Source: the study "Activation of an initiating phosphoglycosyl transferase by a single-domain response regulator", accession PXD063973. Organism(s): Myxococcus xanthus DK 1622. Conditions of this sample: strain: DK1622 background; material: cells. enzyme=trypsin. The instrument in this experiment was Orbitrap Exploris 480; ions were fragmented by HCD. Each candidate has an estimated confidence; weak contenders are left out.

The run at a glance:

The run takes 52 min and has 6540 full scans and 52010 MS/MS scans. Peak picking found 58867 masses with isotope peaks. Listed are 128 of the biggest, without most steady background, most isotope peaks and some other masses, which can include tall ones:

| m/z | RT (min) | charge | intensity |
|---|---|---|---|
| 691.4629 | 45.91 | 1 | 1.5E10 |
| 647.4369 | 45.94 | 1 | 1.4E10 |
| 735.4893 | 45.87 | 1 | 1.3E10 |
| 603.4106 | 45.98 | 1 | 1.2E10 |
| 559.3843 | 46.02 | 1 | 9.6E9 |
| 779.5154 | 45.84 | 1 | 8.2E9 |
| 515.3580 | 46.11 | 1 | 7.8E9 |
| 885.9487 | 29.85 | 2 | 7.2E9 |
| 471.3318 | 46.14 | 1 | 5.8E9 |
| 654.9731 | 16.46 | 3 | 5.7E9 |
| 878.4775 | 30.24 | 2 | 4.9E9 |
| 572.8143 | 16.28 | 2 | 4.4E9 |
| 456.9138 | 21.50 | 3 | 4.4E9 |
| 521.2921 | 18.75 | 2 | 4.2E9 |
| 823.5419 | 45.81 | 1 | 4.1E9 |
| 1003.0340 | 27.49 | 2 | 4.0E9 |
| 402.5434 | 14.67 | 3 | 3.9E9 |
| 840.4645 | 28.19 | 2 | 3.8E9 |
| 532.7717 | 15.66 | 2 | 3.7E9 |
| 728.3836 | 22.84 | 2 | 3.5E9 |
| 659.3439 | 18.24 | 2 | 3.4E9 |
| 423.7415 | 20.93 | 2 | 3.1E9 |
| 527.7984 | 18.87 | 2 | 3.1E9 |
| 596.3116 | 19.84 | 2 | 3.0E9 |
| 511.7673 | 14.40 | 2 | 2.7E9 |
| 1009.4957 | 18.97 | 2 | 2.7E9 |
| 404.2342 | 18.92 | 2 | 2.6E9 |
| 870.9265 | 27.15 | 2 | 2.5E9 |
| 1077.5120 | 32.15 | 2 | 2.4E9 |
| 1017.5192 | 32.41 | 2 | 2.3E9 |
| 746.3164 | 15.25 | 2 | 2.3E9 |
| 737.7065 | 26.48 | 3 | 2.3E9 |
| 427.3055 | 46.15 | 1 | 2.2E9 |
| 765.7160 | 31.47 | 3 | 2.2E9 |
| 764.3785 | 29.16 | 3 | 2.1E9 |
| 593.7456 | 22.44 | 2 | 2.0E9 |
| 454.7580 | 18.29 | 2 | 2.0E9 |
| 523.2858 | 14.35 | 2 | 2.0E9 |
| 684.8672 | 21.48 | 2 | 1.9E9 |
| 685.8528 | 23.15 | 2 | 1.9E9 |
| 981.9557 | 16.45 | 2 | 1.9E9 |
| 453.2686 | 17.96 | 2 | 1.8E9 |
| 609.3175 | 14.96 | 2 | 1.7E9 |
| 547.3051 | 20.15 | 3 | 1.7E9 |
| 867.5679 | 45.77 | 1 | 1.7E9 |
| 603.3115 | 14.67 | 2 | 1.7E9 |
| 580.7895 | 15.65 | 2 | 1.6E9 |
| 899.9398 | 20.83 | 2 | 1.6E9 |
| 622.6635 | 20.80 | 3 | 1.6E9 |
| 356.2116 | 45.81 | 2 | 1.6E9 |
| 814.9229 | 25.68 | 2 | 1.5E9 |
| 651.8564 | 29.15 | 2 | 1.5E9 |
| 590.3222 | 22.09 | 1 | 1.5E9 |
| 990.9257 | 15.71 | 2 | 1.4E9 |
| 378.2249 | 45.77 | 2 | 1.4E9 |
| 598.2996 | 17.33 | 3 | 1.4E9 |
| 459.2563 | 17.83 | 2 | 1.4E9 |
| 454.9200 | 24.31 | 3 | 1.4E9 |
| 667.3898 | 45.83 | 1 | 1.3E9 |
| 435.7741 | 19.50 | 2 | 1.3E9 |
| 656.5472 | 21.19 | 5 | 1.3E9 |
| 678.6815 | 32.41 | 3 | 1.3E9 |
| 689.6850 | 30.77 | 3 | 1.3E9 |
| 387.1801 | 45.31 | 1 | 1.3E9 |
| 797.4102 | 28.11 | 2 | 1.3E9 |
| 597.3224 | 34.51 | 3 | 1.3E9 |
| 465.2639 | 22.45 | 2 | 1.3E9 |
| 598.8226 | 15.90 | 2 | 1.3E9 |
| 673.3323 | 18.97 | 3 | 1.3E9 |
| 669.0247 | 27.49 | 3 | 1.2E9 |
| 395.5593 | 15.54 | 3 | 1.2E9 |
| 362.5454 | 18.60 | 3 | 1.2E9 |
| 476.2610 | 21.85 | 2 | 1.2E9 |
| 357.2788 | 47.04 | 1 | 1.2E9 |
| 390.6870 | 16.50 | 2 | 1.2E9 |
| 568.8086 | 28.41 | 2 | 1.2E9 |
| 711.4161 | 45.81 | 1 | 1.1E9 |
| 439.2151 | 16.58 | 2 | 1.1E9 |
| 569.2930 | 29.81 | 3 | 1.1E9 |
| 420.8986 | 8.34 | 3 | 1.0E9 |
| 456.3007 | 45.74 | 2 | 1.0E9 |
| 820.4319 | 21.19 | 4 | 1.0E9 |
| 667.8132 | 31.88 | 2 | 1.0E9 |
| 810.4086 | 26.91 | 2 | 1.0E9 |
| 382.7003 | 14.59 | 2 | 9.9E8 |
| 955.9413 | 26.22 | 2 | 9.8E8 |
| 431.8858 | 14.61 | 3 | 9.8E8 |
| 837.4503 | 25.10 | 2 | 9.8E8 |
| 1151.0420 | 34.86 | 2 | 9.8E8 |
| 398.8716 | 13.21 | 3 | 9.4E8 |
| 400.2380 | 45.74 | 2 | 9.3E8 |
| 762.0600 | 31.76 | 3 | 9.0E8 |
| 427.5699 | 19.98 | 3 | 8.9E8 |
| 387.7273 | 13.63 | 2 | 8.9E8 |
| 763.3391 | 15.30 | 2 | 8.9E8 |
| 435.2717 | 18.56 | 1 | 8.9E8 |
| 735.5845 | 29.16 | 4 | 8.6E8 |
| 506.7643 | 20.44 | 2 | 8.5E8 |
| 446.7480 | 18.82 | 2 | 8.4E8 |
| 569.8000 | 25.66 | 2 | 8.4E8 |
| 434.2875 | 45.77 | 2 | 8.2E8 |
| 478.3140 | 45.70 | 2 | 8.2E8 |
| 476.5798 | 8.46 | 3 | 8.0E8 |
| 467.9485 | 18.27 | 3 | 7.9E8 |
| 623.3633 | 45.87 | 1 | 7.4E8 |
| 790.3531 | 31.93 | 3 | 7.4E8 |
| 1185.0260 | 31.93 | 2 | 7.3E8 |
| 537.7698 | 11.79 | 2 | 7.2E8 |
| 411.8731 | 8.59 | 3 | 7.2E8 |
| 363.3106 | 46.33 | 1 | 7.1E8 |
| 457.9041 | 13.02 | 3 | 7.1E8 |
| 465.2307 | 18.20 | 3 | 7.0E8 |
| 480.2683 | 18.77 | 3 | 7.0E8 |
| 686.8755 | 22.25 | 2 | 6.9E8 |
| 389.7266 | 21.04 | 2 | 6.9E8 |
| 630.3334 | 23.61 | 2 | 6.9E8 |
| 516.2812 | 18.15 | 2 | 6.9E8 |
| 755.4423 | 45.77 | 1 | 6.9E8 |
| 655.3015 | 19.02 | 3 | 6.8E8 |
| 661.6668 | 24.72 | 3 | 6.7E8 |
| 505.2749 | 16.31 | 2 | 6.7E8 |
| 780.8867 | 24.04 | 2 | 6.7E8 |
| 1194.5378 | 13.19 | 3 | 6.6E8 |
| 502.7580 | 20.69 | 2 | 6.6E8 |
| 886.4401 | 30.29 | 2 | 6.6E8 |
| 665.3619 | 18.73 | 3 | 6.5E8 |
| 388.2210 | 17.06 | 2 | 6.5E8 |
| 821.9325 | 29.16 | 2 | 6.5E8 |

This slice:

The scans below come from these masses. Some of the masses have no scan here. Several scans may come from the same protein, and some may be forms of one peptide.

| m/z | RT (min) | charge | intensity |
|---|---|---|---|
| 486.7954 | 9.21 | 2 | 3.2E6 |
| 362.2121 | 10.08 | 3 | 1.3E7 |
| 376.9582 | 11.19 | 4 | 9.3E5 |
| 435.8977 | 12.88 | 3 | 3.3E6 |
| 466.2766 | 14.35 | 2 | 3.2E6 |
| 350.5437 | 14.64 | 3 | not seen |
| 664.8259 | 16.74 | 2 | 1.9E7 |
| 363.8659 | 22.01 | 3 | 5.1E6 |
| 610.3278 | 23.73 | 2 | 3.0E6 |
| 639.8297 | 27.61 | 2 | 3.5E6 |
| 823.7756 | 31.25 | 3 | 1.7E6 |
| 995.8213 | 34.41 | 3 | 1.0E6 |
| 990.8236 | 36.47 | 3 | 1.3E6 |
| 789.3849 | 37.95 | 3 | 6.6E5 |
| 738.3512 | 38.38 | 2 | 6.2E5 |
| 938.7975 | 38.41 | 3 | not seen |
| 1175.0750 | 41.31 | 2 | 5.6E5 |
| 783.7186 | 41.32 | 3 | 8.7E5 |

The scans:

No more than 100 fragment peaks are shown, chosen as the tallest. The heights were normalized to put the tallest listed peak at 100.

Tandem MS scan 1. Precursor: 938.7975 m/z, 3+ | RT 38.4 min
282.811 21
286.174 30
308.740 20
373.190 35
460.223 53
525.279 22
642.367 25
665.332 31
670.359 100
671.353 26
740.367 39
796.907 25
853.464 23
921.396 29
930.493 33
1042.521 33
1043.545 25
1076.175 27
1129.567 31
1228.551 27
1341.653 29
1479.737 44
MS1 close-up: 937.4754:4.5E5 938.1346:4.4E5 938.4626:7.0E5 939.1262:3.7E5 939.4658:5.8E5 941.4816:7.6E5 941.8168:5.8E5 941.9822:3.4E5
Peptide call: unassigned

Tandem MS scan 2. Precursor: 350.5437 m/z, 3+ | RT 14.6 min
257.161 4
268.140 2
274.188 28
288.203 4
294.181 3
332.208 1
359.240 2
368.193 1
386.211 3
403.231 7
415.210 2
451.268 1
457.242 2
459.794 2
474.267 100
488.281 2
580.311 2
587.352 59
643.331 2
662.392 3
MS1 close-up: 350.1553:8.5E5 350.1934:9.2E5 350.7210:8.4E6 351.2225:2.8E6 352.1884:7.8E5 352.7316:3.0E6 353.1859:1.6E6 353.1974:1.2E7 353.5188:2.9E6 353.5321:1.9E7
Peptide call: unknown

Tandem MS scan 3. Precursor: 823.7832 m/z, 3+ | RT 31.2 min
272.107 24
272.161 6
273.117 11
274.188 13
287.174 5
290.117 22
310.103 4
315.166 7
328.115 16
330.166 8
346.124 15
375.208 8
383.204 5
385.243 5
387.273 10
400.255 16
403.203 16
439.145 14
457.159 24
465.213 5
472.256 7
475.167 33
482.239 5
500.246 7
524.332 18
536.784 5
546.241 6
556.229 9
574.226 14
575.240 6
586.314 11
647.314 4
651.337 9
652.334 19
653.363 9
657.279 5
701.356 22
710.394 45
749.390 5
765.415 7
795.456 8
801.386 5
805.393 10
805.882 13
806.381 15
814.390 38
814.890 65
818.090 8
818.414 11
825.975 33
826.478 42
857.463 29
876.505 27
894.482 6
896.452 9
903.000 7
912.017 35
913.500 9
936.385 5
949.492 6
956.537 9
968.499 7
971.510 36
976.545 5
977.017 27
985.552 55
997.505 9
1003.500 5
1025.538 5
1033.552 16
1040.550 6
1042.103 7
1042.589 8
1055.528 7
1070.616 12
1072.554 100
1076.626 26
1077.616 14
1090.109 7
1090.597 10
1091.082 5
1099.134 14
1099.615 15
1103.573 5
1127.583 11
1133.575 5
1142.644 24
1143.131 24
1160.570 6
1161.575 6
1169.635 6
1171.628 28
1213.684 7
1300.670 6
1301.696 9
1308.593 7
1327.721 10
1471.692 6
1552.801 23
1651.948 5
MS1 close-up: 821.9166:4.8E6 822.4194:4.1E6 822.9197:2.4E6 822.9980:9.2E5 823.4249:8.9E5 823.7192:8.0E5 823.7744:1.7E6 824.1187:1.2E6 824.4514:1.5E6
Peptide call: VPRPGHPHVVIAHERTGAGASAPR, possible, 50%
Source protein: DUF2795 domain-containing protein (HNV28_31155, A0A7Y4MUK3), if the peptide is right
Labelled peaks: 315.166 y7^2+, 472.256 y10^2+, 536.784 y11^2+, 912.017 b17-18^2+, 913.500 y18^2+, 956.537 b18^2+, 976.545 b19-17^2+, 1055.528 y11-17, 1072.554 y11, 1076.626 b10, 1090.597 b22-18^2+, 1091.082 b22-17^2+, 1099.615 b22^2+
Probably mixed in: MSALLGNTKPGASLSFQLYQDVK/3 at m/z 823.43, with 290.117 b3, 403.203 b4, 652.334 y5, 1040.550 y8, 1127.583 y9

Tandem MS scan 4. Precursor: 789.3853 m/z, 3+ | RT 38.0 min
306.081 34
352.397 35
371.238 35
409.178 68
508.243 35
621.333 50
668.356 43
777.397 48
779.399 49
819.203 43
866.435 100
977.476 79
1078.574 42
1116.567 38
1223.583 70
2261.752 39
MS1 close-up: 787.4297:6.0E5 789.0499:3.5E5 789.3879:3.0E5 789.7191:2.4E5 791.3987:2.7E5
Peptide call: AATFNQGFGTVEYLSSALVDM[+15.9949]K selected as M+1, probable, 90%
Source protein: Peptidyl-dipeptidase Dcp (dcp, Q1DA16)
Labelled peaks: 409.178 y3, 508.243 y4, 621.333 y5, 779.399 y7, 866.435 y8, 1223.583 b12

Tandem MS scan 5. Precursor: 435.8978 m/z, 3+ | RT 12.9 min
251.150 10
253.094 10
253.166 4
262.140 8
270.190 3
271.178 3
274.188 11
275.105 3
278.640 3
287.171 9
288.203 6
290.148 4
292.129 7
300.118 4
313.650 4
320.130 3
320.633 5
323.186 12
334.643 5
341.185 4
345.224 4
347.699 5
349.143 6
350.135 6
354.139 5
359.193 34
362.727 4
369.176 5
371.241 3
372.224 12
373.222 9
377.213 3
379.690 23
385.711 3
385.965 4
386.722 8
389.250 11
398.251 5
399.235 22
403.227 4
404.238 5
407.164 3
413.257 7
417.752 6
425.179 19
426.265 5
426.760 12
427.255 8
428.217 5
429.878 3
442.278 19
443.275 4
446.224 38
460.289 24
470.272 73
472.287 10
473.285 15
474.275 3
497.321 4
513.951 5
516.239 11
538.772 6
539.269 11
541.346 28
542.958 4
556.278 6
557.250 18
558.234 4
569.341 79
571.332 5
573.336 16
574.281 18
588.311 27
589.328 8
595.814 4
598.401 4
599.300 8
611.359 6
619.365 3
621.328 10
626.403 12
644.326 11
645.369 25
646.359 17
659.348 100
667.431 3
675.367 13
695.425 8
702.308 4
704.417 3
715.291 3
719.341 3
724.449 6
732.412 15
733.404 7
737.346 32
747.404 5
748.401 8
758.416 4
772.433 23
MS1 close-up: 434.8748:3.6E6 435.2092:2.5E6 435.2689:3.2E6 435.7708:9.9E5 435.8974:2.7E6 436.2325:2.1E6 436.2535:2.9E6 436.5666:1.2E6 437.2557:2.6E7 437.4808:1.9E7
Peptide call: RIEAVYQSPDK, confident, 99%
Source protein: Peptidyl-dipeptidase Dcp (dcp, Q1DA16)
Labelled peaks: 253.166 b2-17, 262.140 y2, 270.190 b2, 278.640 y5-18^2+, 300.118 int(SPD), 341.185 y3-18, 359.193 y3, 369.176 y6^2+, 371.241 a3, 399.235 b3, 428.217 y4-18, 442.278 a4, 446.224 y4, 470.272 b4, 541.346 a5, 556.278 y5-18, 569.341 b5, 574.281 y5, 719.341 y6-18, 737.346 y6
Probably mixed in: HDTAMTGEATLR/3 at m/z 434.87, with 253.094 b2, 288.203 y2, 354.139 b3, 389.250 y3, 425.179 b4, 460.289 y4, 589.328 y5, 747.404 y7

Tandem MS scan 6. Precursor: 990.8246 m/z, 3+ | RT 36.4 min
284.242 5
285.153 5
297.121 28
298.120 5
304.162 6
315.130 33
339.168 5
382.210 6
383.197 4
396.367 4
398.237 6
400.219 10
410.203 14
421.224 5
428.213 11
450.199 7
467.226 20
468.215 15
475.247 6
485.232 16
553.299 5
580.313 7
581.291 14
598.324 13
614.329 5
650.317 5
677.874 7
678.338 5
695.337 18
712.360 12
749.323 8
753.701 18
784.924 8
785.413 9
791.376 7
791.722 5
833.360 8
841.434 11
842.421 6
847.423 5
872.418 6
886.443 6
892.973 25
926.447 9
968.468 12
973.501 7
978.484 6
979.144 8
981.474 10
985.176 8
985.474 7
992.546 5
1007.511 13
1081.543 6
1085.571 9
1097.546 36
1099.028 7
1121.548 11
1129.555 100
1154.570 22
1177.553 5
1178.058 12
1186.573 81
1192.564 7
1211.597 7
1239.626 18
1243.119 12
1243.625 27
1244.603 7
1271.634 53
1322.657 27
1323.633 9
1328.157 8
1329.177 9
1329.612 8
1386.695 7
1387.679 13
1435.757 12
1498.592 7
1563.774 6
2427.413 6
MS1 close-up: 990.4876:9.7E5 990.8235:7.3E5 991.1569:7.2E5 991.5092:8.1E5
Peptide call: EANLGINPM[+15.9949]NDGEMIRLPFPPLTEER selected as M+1, probable, 90%
Source protein: Ribosome-recycling factor (frr, Q1D1I2)
Labelled peaks: 297.121 b3-18, 304.162 y2, 315.130 b3, 382.210 int(GINP), 400.219 a4, 410.203 b4-18, 421.224 y7^2+, 428.213 b4, 467.226 b5-18, 468.215 b5-17, 485.232 b5, 580.313 b6-18, 581.291 b6-17, 598.324 b6, 677.874 y11^2+, 695.337 b7-17, 712.360 b7, 841.434 y7, 892.973 y15^2+, 1007.511 y17^2+, 1085.571 y9, 1097.546 y19-64^2+, 1129.555 y19^2+, 1154.570 y20-64^2+, 1177.553 y20-18^2+, 1178.058 y20-17^2+, 1186.573 y20^2+, 1239.626 y22-64^2+, 1243.119 y21^2+, 1243.625 y21^2+ 13C, 1271.634 y22^2+, 1328.157 y23^2+

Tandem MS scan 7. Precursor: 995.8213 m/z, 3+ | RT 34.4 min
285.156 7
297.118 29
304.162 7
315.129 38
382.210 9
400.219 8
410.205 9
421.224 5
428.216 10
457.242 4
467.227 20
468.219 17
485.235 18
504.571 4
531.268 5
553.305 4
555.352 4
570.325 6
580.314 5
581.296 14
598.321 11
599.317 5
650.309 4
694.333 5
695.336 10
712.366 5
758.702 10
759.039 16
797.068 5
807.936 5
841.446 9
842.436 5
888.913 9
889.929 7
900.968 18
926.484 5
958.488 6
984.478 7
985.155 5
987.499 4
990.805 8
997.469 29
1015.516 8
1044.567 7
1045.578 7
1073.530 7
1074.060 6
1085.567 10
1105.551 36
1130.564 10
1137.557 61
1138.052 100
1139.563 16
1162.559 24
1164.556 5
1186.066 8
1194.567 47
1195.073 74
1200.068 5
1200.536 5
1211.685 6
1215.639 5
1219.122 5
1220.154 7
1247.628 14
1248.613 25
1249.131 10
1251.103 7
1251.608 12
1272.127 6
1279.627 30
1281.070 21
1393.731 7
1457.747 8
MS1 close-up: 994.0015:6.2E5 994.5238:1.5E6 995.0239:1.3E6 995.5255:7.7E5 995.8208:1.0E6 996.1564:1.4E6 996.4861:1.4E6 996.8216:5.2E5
Peptide call: EANLGINPM[+15.9949]NDGEM[+15.9949]IRLPFPPLTEER, probable, 90%
Source protein: Ribosome-recycling factor (frr, Q1D1I2)
Labelled peaks: 285.156 int(NLG), 297.118 b3-18, 304.162 y2, 315.129 b3, 382.210 int(GINP), 400.219 a4, 410.205 b4-18, 421.224 y7^2+, 428.216 b4, 457.242 a5, 467.227 b5-18, 485.235 b5, 570.325 a6, 580.314 b6-18, 581.296 b6-17, 598.321 b6, 695.336 b7-17, 712.366 b7, 807.936 y13^2+, 841.446 y7, 900.968 y15^2+, 926.484 y16-64^2+, 958.488 y16^2+, 1015.516 y17^2+, 1085.567 y9, 1105.551 y19-64^2+, 1137.557 y19^2+, 1138.052 y19^2+ 13C, 1186.066 y20-17^2+, 1194.567 y20^2+, 1195.073 y20^2+ 13C, 1219.122 y21-64^2+, 1247.628 y22-64^2+, 1251.103 y21^2+, 1251.608 y21^2+ 13C, 1279.627 y22^2+

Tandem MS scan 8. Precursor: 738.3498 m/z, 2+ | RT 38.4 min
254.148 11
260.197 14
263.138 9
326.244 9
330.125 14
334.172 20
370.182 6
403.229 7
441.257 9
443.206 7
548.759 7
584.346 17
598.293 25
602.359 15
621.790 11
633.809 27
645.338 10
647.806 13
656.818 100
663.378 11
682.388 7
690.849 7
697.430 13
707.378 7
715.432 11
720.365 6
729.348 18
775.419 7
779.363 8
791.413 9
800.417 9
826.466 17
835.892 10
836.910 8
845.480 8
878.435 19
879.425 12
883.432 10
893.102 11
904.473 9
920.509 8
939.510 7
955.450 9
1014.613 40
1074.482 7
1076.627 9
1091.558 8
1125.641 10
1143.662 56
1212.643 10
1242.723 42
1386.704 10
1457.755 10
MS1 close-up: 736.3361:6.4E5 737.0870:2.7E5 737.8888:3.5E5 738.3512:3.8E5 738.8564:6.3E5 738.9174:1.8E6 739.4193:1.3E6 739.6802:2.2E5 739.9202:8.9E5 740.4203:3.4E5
Peptide call: unidentified

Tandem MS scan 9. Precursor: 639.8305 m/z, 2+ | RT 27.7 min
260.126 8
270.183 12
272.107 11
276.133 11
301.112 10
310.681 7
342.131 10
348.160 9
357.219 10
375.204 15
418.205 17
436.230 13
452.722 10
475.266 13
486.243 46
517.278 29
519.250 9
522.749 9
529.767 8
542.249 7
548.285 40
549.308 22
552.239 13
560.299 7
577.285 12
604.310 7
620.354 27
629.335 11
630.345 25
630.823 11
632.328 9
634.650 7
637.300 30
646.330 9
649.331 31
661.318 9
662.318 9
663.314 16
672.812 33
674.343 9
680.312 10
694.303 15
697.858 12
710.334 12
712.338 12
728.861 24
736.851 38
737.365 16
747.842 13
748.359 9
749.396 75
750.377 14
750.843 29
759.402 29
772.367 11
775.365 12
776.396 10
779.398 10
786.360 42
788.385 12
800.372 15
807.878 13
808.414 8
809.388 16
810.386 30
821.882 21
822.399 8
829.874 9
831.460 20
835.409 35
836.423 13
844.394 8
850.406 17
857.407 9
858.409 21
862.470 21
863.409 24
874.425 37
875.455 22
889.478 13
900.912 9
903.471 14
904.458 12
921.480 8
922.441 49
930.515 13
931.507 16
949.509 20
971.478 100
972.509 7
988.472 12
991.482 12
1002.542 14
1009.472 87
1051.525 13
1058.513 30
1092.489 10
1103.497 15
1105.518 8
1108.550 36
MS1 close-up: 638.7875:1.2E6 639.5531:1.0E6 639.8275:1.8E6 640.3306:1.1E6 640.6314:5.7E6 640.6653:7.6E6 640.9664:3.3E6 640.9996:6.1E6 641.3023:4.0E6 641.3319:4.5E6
Peptide call: AVVSSWTPFER, confident, 99%
Source protein: Methyltransferase, UbiE/COQ5 family (MXAN_3033, Q1D7Y1)
Labelled peaks: 270.183 b3, 357.219 b4, 418.205 y6^2+, 452.722 y7-18^2+, 548.285 y4, 604.310 y10^2+, 630.823 p-18^2+, 649.331 y5, 835.409 y6, 922.441 y7, 991.482 y8-18, 1009.472 y8, 1108.550 y9
Probably mixed in: HLGQLAELSPDELVQDR/3 at m/z 640.66, with 436.230 b4, 620.354 b6, 749.396 b7, 759.402 y6, 874.425 y7, 949.509 b9, 971.478 y8, 1058.513 y9

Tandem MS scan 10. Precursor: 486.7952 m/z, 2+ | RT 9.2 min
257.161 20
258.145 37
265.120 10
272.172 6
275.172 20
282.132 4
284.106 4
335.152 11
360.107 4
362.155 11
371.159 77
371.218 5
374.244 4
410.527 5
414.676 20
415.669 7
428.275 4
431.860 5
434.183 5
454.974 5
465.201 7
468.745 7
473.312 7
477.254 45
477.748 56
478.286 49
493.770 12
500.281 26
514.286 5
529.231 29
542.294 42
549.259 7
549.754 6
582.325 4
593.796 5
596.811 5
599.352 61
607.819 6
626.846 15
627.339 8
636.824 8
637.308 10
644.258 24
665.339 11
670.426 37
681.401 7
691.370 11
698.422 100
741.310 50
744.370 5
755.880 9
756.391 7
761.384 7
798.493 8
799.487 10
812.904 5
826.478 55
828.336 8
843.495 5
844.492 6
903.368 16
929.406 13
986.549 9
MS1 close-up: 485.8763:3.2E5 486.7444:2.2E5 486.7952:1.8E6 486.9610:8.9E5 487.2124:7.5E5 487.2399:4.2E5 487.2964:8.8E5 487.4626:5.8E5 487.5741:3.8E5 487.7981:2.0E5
Peptide call: RITEVVQK, confident, 98%
Source protein: Ribosome-recycling factor (frr, Q1D1I2)
Labelled peaks: 257.161 y2-18, 258.145 y2-17, 275.172 y2, 374.244 y3, 473.312 y4, 478.286 p-17^2+, 500.281 b4, 582.325 b5-17, 599.352 b5, 670.426 a6, 681.401 b6-17, 698.422 b6, 826.478 b7

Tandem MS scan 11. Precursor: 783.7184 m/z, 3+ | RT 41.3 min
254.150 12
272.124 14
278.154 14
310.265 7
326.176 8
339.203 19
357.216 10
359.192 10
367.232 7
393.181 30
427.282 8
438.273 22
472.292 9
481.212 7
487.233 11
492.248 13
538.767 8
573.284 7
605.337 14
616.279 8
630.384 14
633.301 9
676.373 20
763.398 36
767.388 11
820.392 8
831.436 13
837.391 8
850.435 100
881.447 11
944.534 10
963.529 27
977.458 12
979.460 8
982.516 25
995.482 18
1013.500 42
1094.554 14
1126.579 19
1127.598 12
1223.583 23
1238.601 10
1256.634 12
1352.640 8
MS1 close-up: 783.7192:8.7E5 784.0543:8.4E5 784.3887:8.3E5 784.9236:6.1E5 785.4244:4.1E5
Peptide call: AATFNQGFGTVEYLSSALVDMK, confident, 99%
Source protein: Peptidyl-dipeptidase Dcp (dcp, Q1DA16)
Labelled peaks: 278.154 y2, 359.192 int(LSSA), 393.181 y3, 487.233 b5-18, 492.248 y4, 605.337 y5, 616.279 b6-17, 633.301 b6, 676.373 y6, 763.398 y7, 837.391 b8, 850.435 y8, 963.529 y9, 977.458 b10-18, 1126.579 y10, 1223.583 b12, 1238.601 y11-17

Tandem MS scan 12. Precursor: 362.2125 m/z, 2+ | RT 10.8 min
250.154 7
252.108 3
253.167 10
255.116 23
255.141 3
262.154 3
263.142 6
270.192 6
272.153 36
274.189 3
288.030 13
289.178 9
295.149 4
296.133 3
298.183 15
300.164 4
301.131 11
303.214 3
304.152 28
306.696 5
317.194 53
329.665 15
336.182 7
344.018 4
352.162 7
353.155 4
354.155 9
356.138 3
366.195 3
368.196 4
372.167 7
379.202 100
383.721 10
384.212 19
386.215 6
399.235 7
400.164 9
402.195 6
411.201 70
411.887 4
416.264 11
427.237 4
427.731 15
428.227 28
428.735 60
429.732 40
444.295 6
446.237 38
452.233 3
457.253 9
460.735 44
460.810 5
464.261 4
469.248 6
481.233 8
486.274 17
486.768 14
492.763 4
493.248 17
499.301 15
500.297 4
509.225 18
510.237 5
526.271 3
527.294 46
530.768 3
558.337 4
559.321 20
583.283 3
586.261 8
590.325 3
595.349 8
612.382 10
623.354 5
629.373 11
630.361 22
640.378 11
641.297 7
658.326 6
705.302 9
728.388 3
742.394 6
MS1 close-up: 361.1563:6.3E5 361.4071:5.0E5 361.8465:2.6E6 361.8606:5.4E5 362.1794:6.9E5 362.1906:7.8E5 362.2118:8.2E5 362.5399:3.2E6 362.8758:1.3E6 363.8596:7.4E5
Peptide call: unassigned
Some peaks fit a peptide that may have been co-isolated: IREQLEAAR/3 at m/z 362.54, with 270.192 b2, 317.194 y3, 399.235 b3, 446.237 y4, 527.294 b4, 559.321 y5, 640.378 b5

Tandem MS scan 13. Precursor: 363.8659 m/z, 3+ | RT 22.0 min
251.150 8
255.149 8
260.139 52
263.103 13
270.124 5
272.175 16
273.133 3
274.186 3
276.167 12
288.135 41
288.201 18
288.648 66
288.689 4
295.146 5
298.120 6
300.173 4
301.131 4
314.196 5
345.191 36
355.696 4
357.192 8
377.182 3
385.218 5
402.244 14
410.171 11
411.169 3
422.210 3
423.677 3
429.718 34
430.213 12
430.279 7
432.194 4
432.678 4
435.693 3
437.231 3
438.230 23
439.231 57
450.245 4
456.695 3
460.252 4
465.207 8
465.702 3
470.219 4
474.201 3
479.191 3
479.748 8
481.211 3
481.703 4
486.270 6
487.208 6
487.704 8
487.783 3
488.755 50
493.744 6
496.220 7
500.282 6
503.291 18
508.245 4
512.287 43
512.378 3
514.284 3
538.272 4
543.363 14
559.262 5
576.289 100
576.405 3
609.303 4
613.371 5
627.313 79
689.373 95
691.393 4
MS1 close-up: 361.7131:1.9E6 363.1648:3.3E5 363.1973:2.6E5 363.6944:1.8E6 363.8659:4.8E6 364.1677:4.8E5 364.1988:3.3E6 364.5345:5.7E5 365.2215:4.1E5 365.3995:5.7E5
Peptide call: LTWLHYTR, confident, 99%
Source protein: Peptidyl-dipeptidase Dcp (dcp, Q1DA16)
Labelled peaks: 251.150 int(LH), 260.139 int(TW-28), 270.124 int(TW-18), 272.175 int(WL-28), 273.133 int(HY-28), 276.167 y2, 288.135 int(TW), 288.648 y4^2+, 300.173 int(WL), 301.131 int(HY), 345.191 y5^2+, 429.718 y6-17^2+, 437.231 int(WLH), 438.230 y6^2+, 439.231 y3, 479.748 y7-18^2+, 488.755 y7^2+, 559.262 y4-17, 576.289 y4, 689.373 y5

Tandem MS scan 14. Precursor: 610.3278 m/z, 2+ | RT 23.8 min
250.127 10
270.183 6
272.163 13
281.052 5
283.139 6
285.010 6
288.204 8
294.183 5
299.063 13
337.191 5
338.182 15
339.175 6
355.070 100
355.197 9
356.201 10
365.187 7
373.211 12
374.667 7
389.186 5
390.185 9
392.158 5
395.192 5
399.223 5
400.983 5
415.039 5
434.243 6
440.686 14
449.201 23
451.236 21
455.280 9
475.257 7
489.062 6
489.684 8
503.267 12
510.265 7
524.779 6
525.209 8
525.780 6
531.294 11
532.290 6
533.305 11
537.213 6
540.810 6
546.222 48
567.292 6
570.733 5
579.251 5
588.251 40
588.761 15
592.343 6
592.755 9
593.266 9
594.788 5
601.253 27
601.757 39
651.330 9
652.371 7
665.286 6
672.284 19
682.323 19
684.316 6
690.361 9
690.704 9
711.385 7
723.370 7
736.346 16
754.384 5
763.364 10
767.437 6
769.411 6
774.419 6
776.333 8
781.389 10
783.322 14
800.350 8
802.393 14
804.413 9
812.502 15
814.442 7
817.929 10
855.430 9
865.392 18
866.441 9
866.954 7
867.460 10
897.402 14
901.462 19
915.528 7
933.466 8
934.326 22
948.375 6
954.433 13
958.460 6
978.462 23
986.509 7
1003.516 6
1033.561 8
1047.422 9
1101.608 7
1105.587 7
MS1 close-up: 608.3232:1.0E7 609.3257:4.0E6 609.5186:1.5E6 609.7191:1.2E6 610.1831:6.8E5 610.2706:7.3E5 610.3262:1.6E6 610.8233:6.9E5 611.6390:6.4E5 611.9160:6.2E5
Peptide call: LKIEPWDYR, probable, 90%
Source protein: Peptidyl-dipeptidase Dcp (dcp, Q1DA16)
Labelled peaks: 338.182 y2, 736.346 y5, 767.437 b6, 865.392 y6, 978.462 y7

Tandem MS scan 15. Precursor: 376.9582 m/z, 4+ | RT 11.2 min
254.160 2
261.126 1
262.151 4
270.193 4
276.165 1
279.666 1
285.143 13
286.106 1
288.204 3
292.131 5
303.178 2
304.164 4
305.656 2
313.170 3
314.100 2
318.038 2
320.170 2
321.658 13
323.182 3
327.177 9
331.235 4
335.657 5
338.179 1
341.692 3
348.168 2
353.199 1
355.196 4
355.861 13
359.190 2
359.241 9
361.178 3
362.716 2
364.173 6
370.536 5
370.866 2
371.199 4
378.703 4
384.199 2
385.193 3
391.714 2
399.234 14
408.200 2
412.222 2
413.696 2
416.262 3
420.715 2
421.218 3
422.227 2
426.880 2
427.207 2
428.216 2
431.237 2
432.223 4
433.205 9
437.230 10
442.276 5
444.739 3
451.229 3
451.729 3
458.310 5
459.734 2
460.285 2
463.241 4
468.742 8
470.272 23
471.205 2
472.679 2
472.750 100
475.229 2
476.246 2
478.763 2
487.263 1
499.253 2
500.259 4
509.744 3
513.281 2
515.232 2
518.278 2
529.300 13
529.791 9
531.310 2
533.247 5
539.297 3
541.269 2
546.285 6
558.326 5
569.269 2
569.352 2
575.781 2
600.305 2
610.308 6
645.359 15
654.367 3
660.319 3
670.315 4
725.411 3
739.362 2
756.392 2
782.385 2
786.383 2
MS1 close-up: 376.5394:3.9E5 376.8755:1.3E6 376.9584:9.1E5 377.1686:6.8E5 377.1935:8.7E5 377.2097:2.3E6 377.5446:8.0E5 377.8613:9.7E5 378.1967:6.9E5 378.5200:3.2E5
Relative to scan 5, this peptide measures about 199.13 Da heavier. Shared peaks include that scan's b2, b3 and b4. Shifted by that mass, divided by the ion's charge: that scan's y3 to 558.326 (y5 here), y4 to 645.359 (y6 here), y6^2+ to 468.742 (y8^2+ here).
Peptide call: RIEAVYQSPDKAK, confident, 99%
Source protein: Peptidyl-dipeptidase Dcp (dcp, Q1DA16)
Labelled peaks: 270.193 b2, 276.165 b5-18^2+, 279.666 y5^2+, 323.182 y6^2+, 378.703 y7-17^2+, 399.234 b3, 422.227 b7-17^2+, 442.276 a4, 459.734 y8-18^2+, 468.742 y8^2+, 470.272 b4, 518.278 y9^2+, 558.326 y5, 645.359 y6, 756.392 y7-17

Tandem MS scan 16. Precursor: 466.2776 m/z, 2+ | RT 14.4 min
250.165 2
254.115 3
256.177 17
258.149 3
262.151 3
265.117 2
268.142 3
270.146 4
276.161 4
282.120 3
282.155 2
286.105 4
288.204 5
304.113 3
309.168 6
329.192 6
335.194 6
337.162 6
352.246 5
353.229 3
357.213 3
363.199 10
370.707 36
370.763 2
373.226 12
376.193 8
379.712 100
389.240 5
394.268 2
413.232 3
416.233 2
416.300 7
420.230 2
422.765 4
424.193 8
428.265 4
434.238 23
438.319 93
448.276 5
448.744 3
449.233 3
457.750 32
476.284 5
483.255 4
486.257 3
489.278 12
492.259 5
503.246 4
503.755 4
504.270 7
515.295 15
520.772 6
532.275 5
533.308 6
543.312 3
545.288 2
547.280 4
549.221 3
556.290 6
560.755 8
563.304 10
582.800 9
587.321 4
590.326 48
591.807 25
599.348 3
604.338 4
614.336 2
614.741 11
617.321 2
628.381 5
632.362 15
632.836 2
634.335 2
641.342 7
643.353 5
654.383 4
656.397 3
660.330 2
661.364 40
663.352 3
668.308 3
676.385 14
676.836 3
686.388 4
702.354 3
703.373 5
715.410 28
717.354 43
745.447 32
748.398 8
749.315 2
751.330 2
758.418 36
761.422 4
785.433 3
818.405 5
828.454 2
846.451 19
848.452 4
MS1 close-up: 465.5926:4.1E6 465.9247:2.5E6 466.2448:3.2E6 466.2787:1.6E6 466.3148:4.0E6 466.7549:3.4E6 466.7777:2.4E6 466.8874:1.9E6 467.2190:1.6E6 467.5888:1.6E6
Peptide call: SVLKDIEK, probable, 90%
Source protein: Ribosome-recycling factor (frr, Q1D1I2)
Labelled peaks: 258.149 y2-18, 276.161 y2, 373.226 y6^2+, 389.240 y3, 422.765 y7^2+, 486.257 y4-18, 504.270 y4, 543.312 b5, 632.362 y5, 656.397 b6, 745.447 y6, 785.433 b7

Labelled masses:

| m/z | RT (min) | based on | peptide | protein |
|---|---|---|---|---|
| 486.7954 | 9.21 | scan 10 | RITEVVQK | frr |
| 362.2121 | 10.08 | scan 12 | unknown | - |
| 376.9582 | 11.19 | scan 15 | RIEAVYQSPDKAK | dcp |
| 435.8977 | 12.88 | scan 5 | RIEAVYQSPDK | dcp |
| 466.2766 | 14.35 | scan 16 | SVLKDIEK | frr |
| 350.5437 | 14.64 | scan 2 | unknown | - |
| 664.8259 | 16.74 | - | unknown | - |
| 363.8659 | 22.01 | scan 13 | LTWLHYTR | dcp |
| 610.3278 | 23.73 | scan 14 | LKIEPWDYR | dcp |
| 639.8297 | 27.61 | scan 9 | AVVSSWTPFER | Methyltransferase, UbiE/COQ5 family (Q1D7Y1) |
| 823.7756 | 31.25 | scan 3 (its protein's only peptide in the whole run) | VPRPGHPHVVIAHERTGAGASAPR (only a guess) | DUF2795 domain-containing protein (A0A7Y4MUK3), if the peptide is right (rests on one peptide) |
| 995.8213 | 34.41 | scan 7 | EANLGINPM[+15.9949]NDGEM[+15.9949]IRLPFPPLTEER | frr |
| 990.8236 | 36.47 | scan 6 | EANLGINPM[+15.9949]NDGEMIRLPFPPLTEER selected as M+1 | frr |
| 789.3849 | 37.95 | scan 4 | AATFNQGFGTVEYLSSALVDM[+15.9949]K selected as M+1 | dcp |
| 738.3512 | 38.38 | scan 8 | unknown | - |
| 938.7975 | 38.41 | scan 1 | unknown | - |
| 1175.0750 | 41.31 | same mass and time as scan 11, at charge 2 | AATFNQGFGTVEYLSSALVDMK | dcp |
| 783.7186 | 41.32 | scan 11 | AATFNQGFGTVEYLSSALVDMK | dcp |

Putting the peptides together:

- Scans 4, 5, 11, 13, 14 and 15: 5 peptides of Peptidyl-dipeptidase Dcp (dcp, Q1DA16). These scans cover residues 159-171, 179-186, 374-382 and 584-605 of its 737 residues.
- Scans 6, 7, 10 and 16: 3 peptides of Ribosome-recycling factor (frr, Q1D1I2). These scans cover residues 73-80, 84-109 and 155-162 of its 185 residues.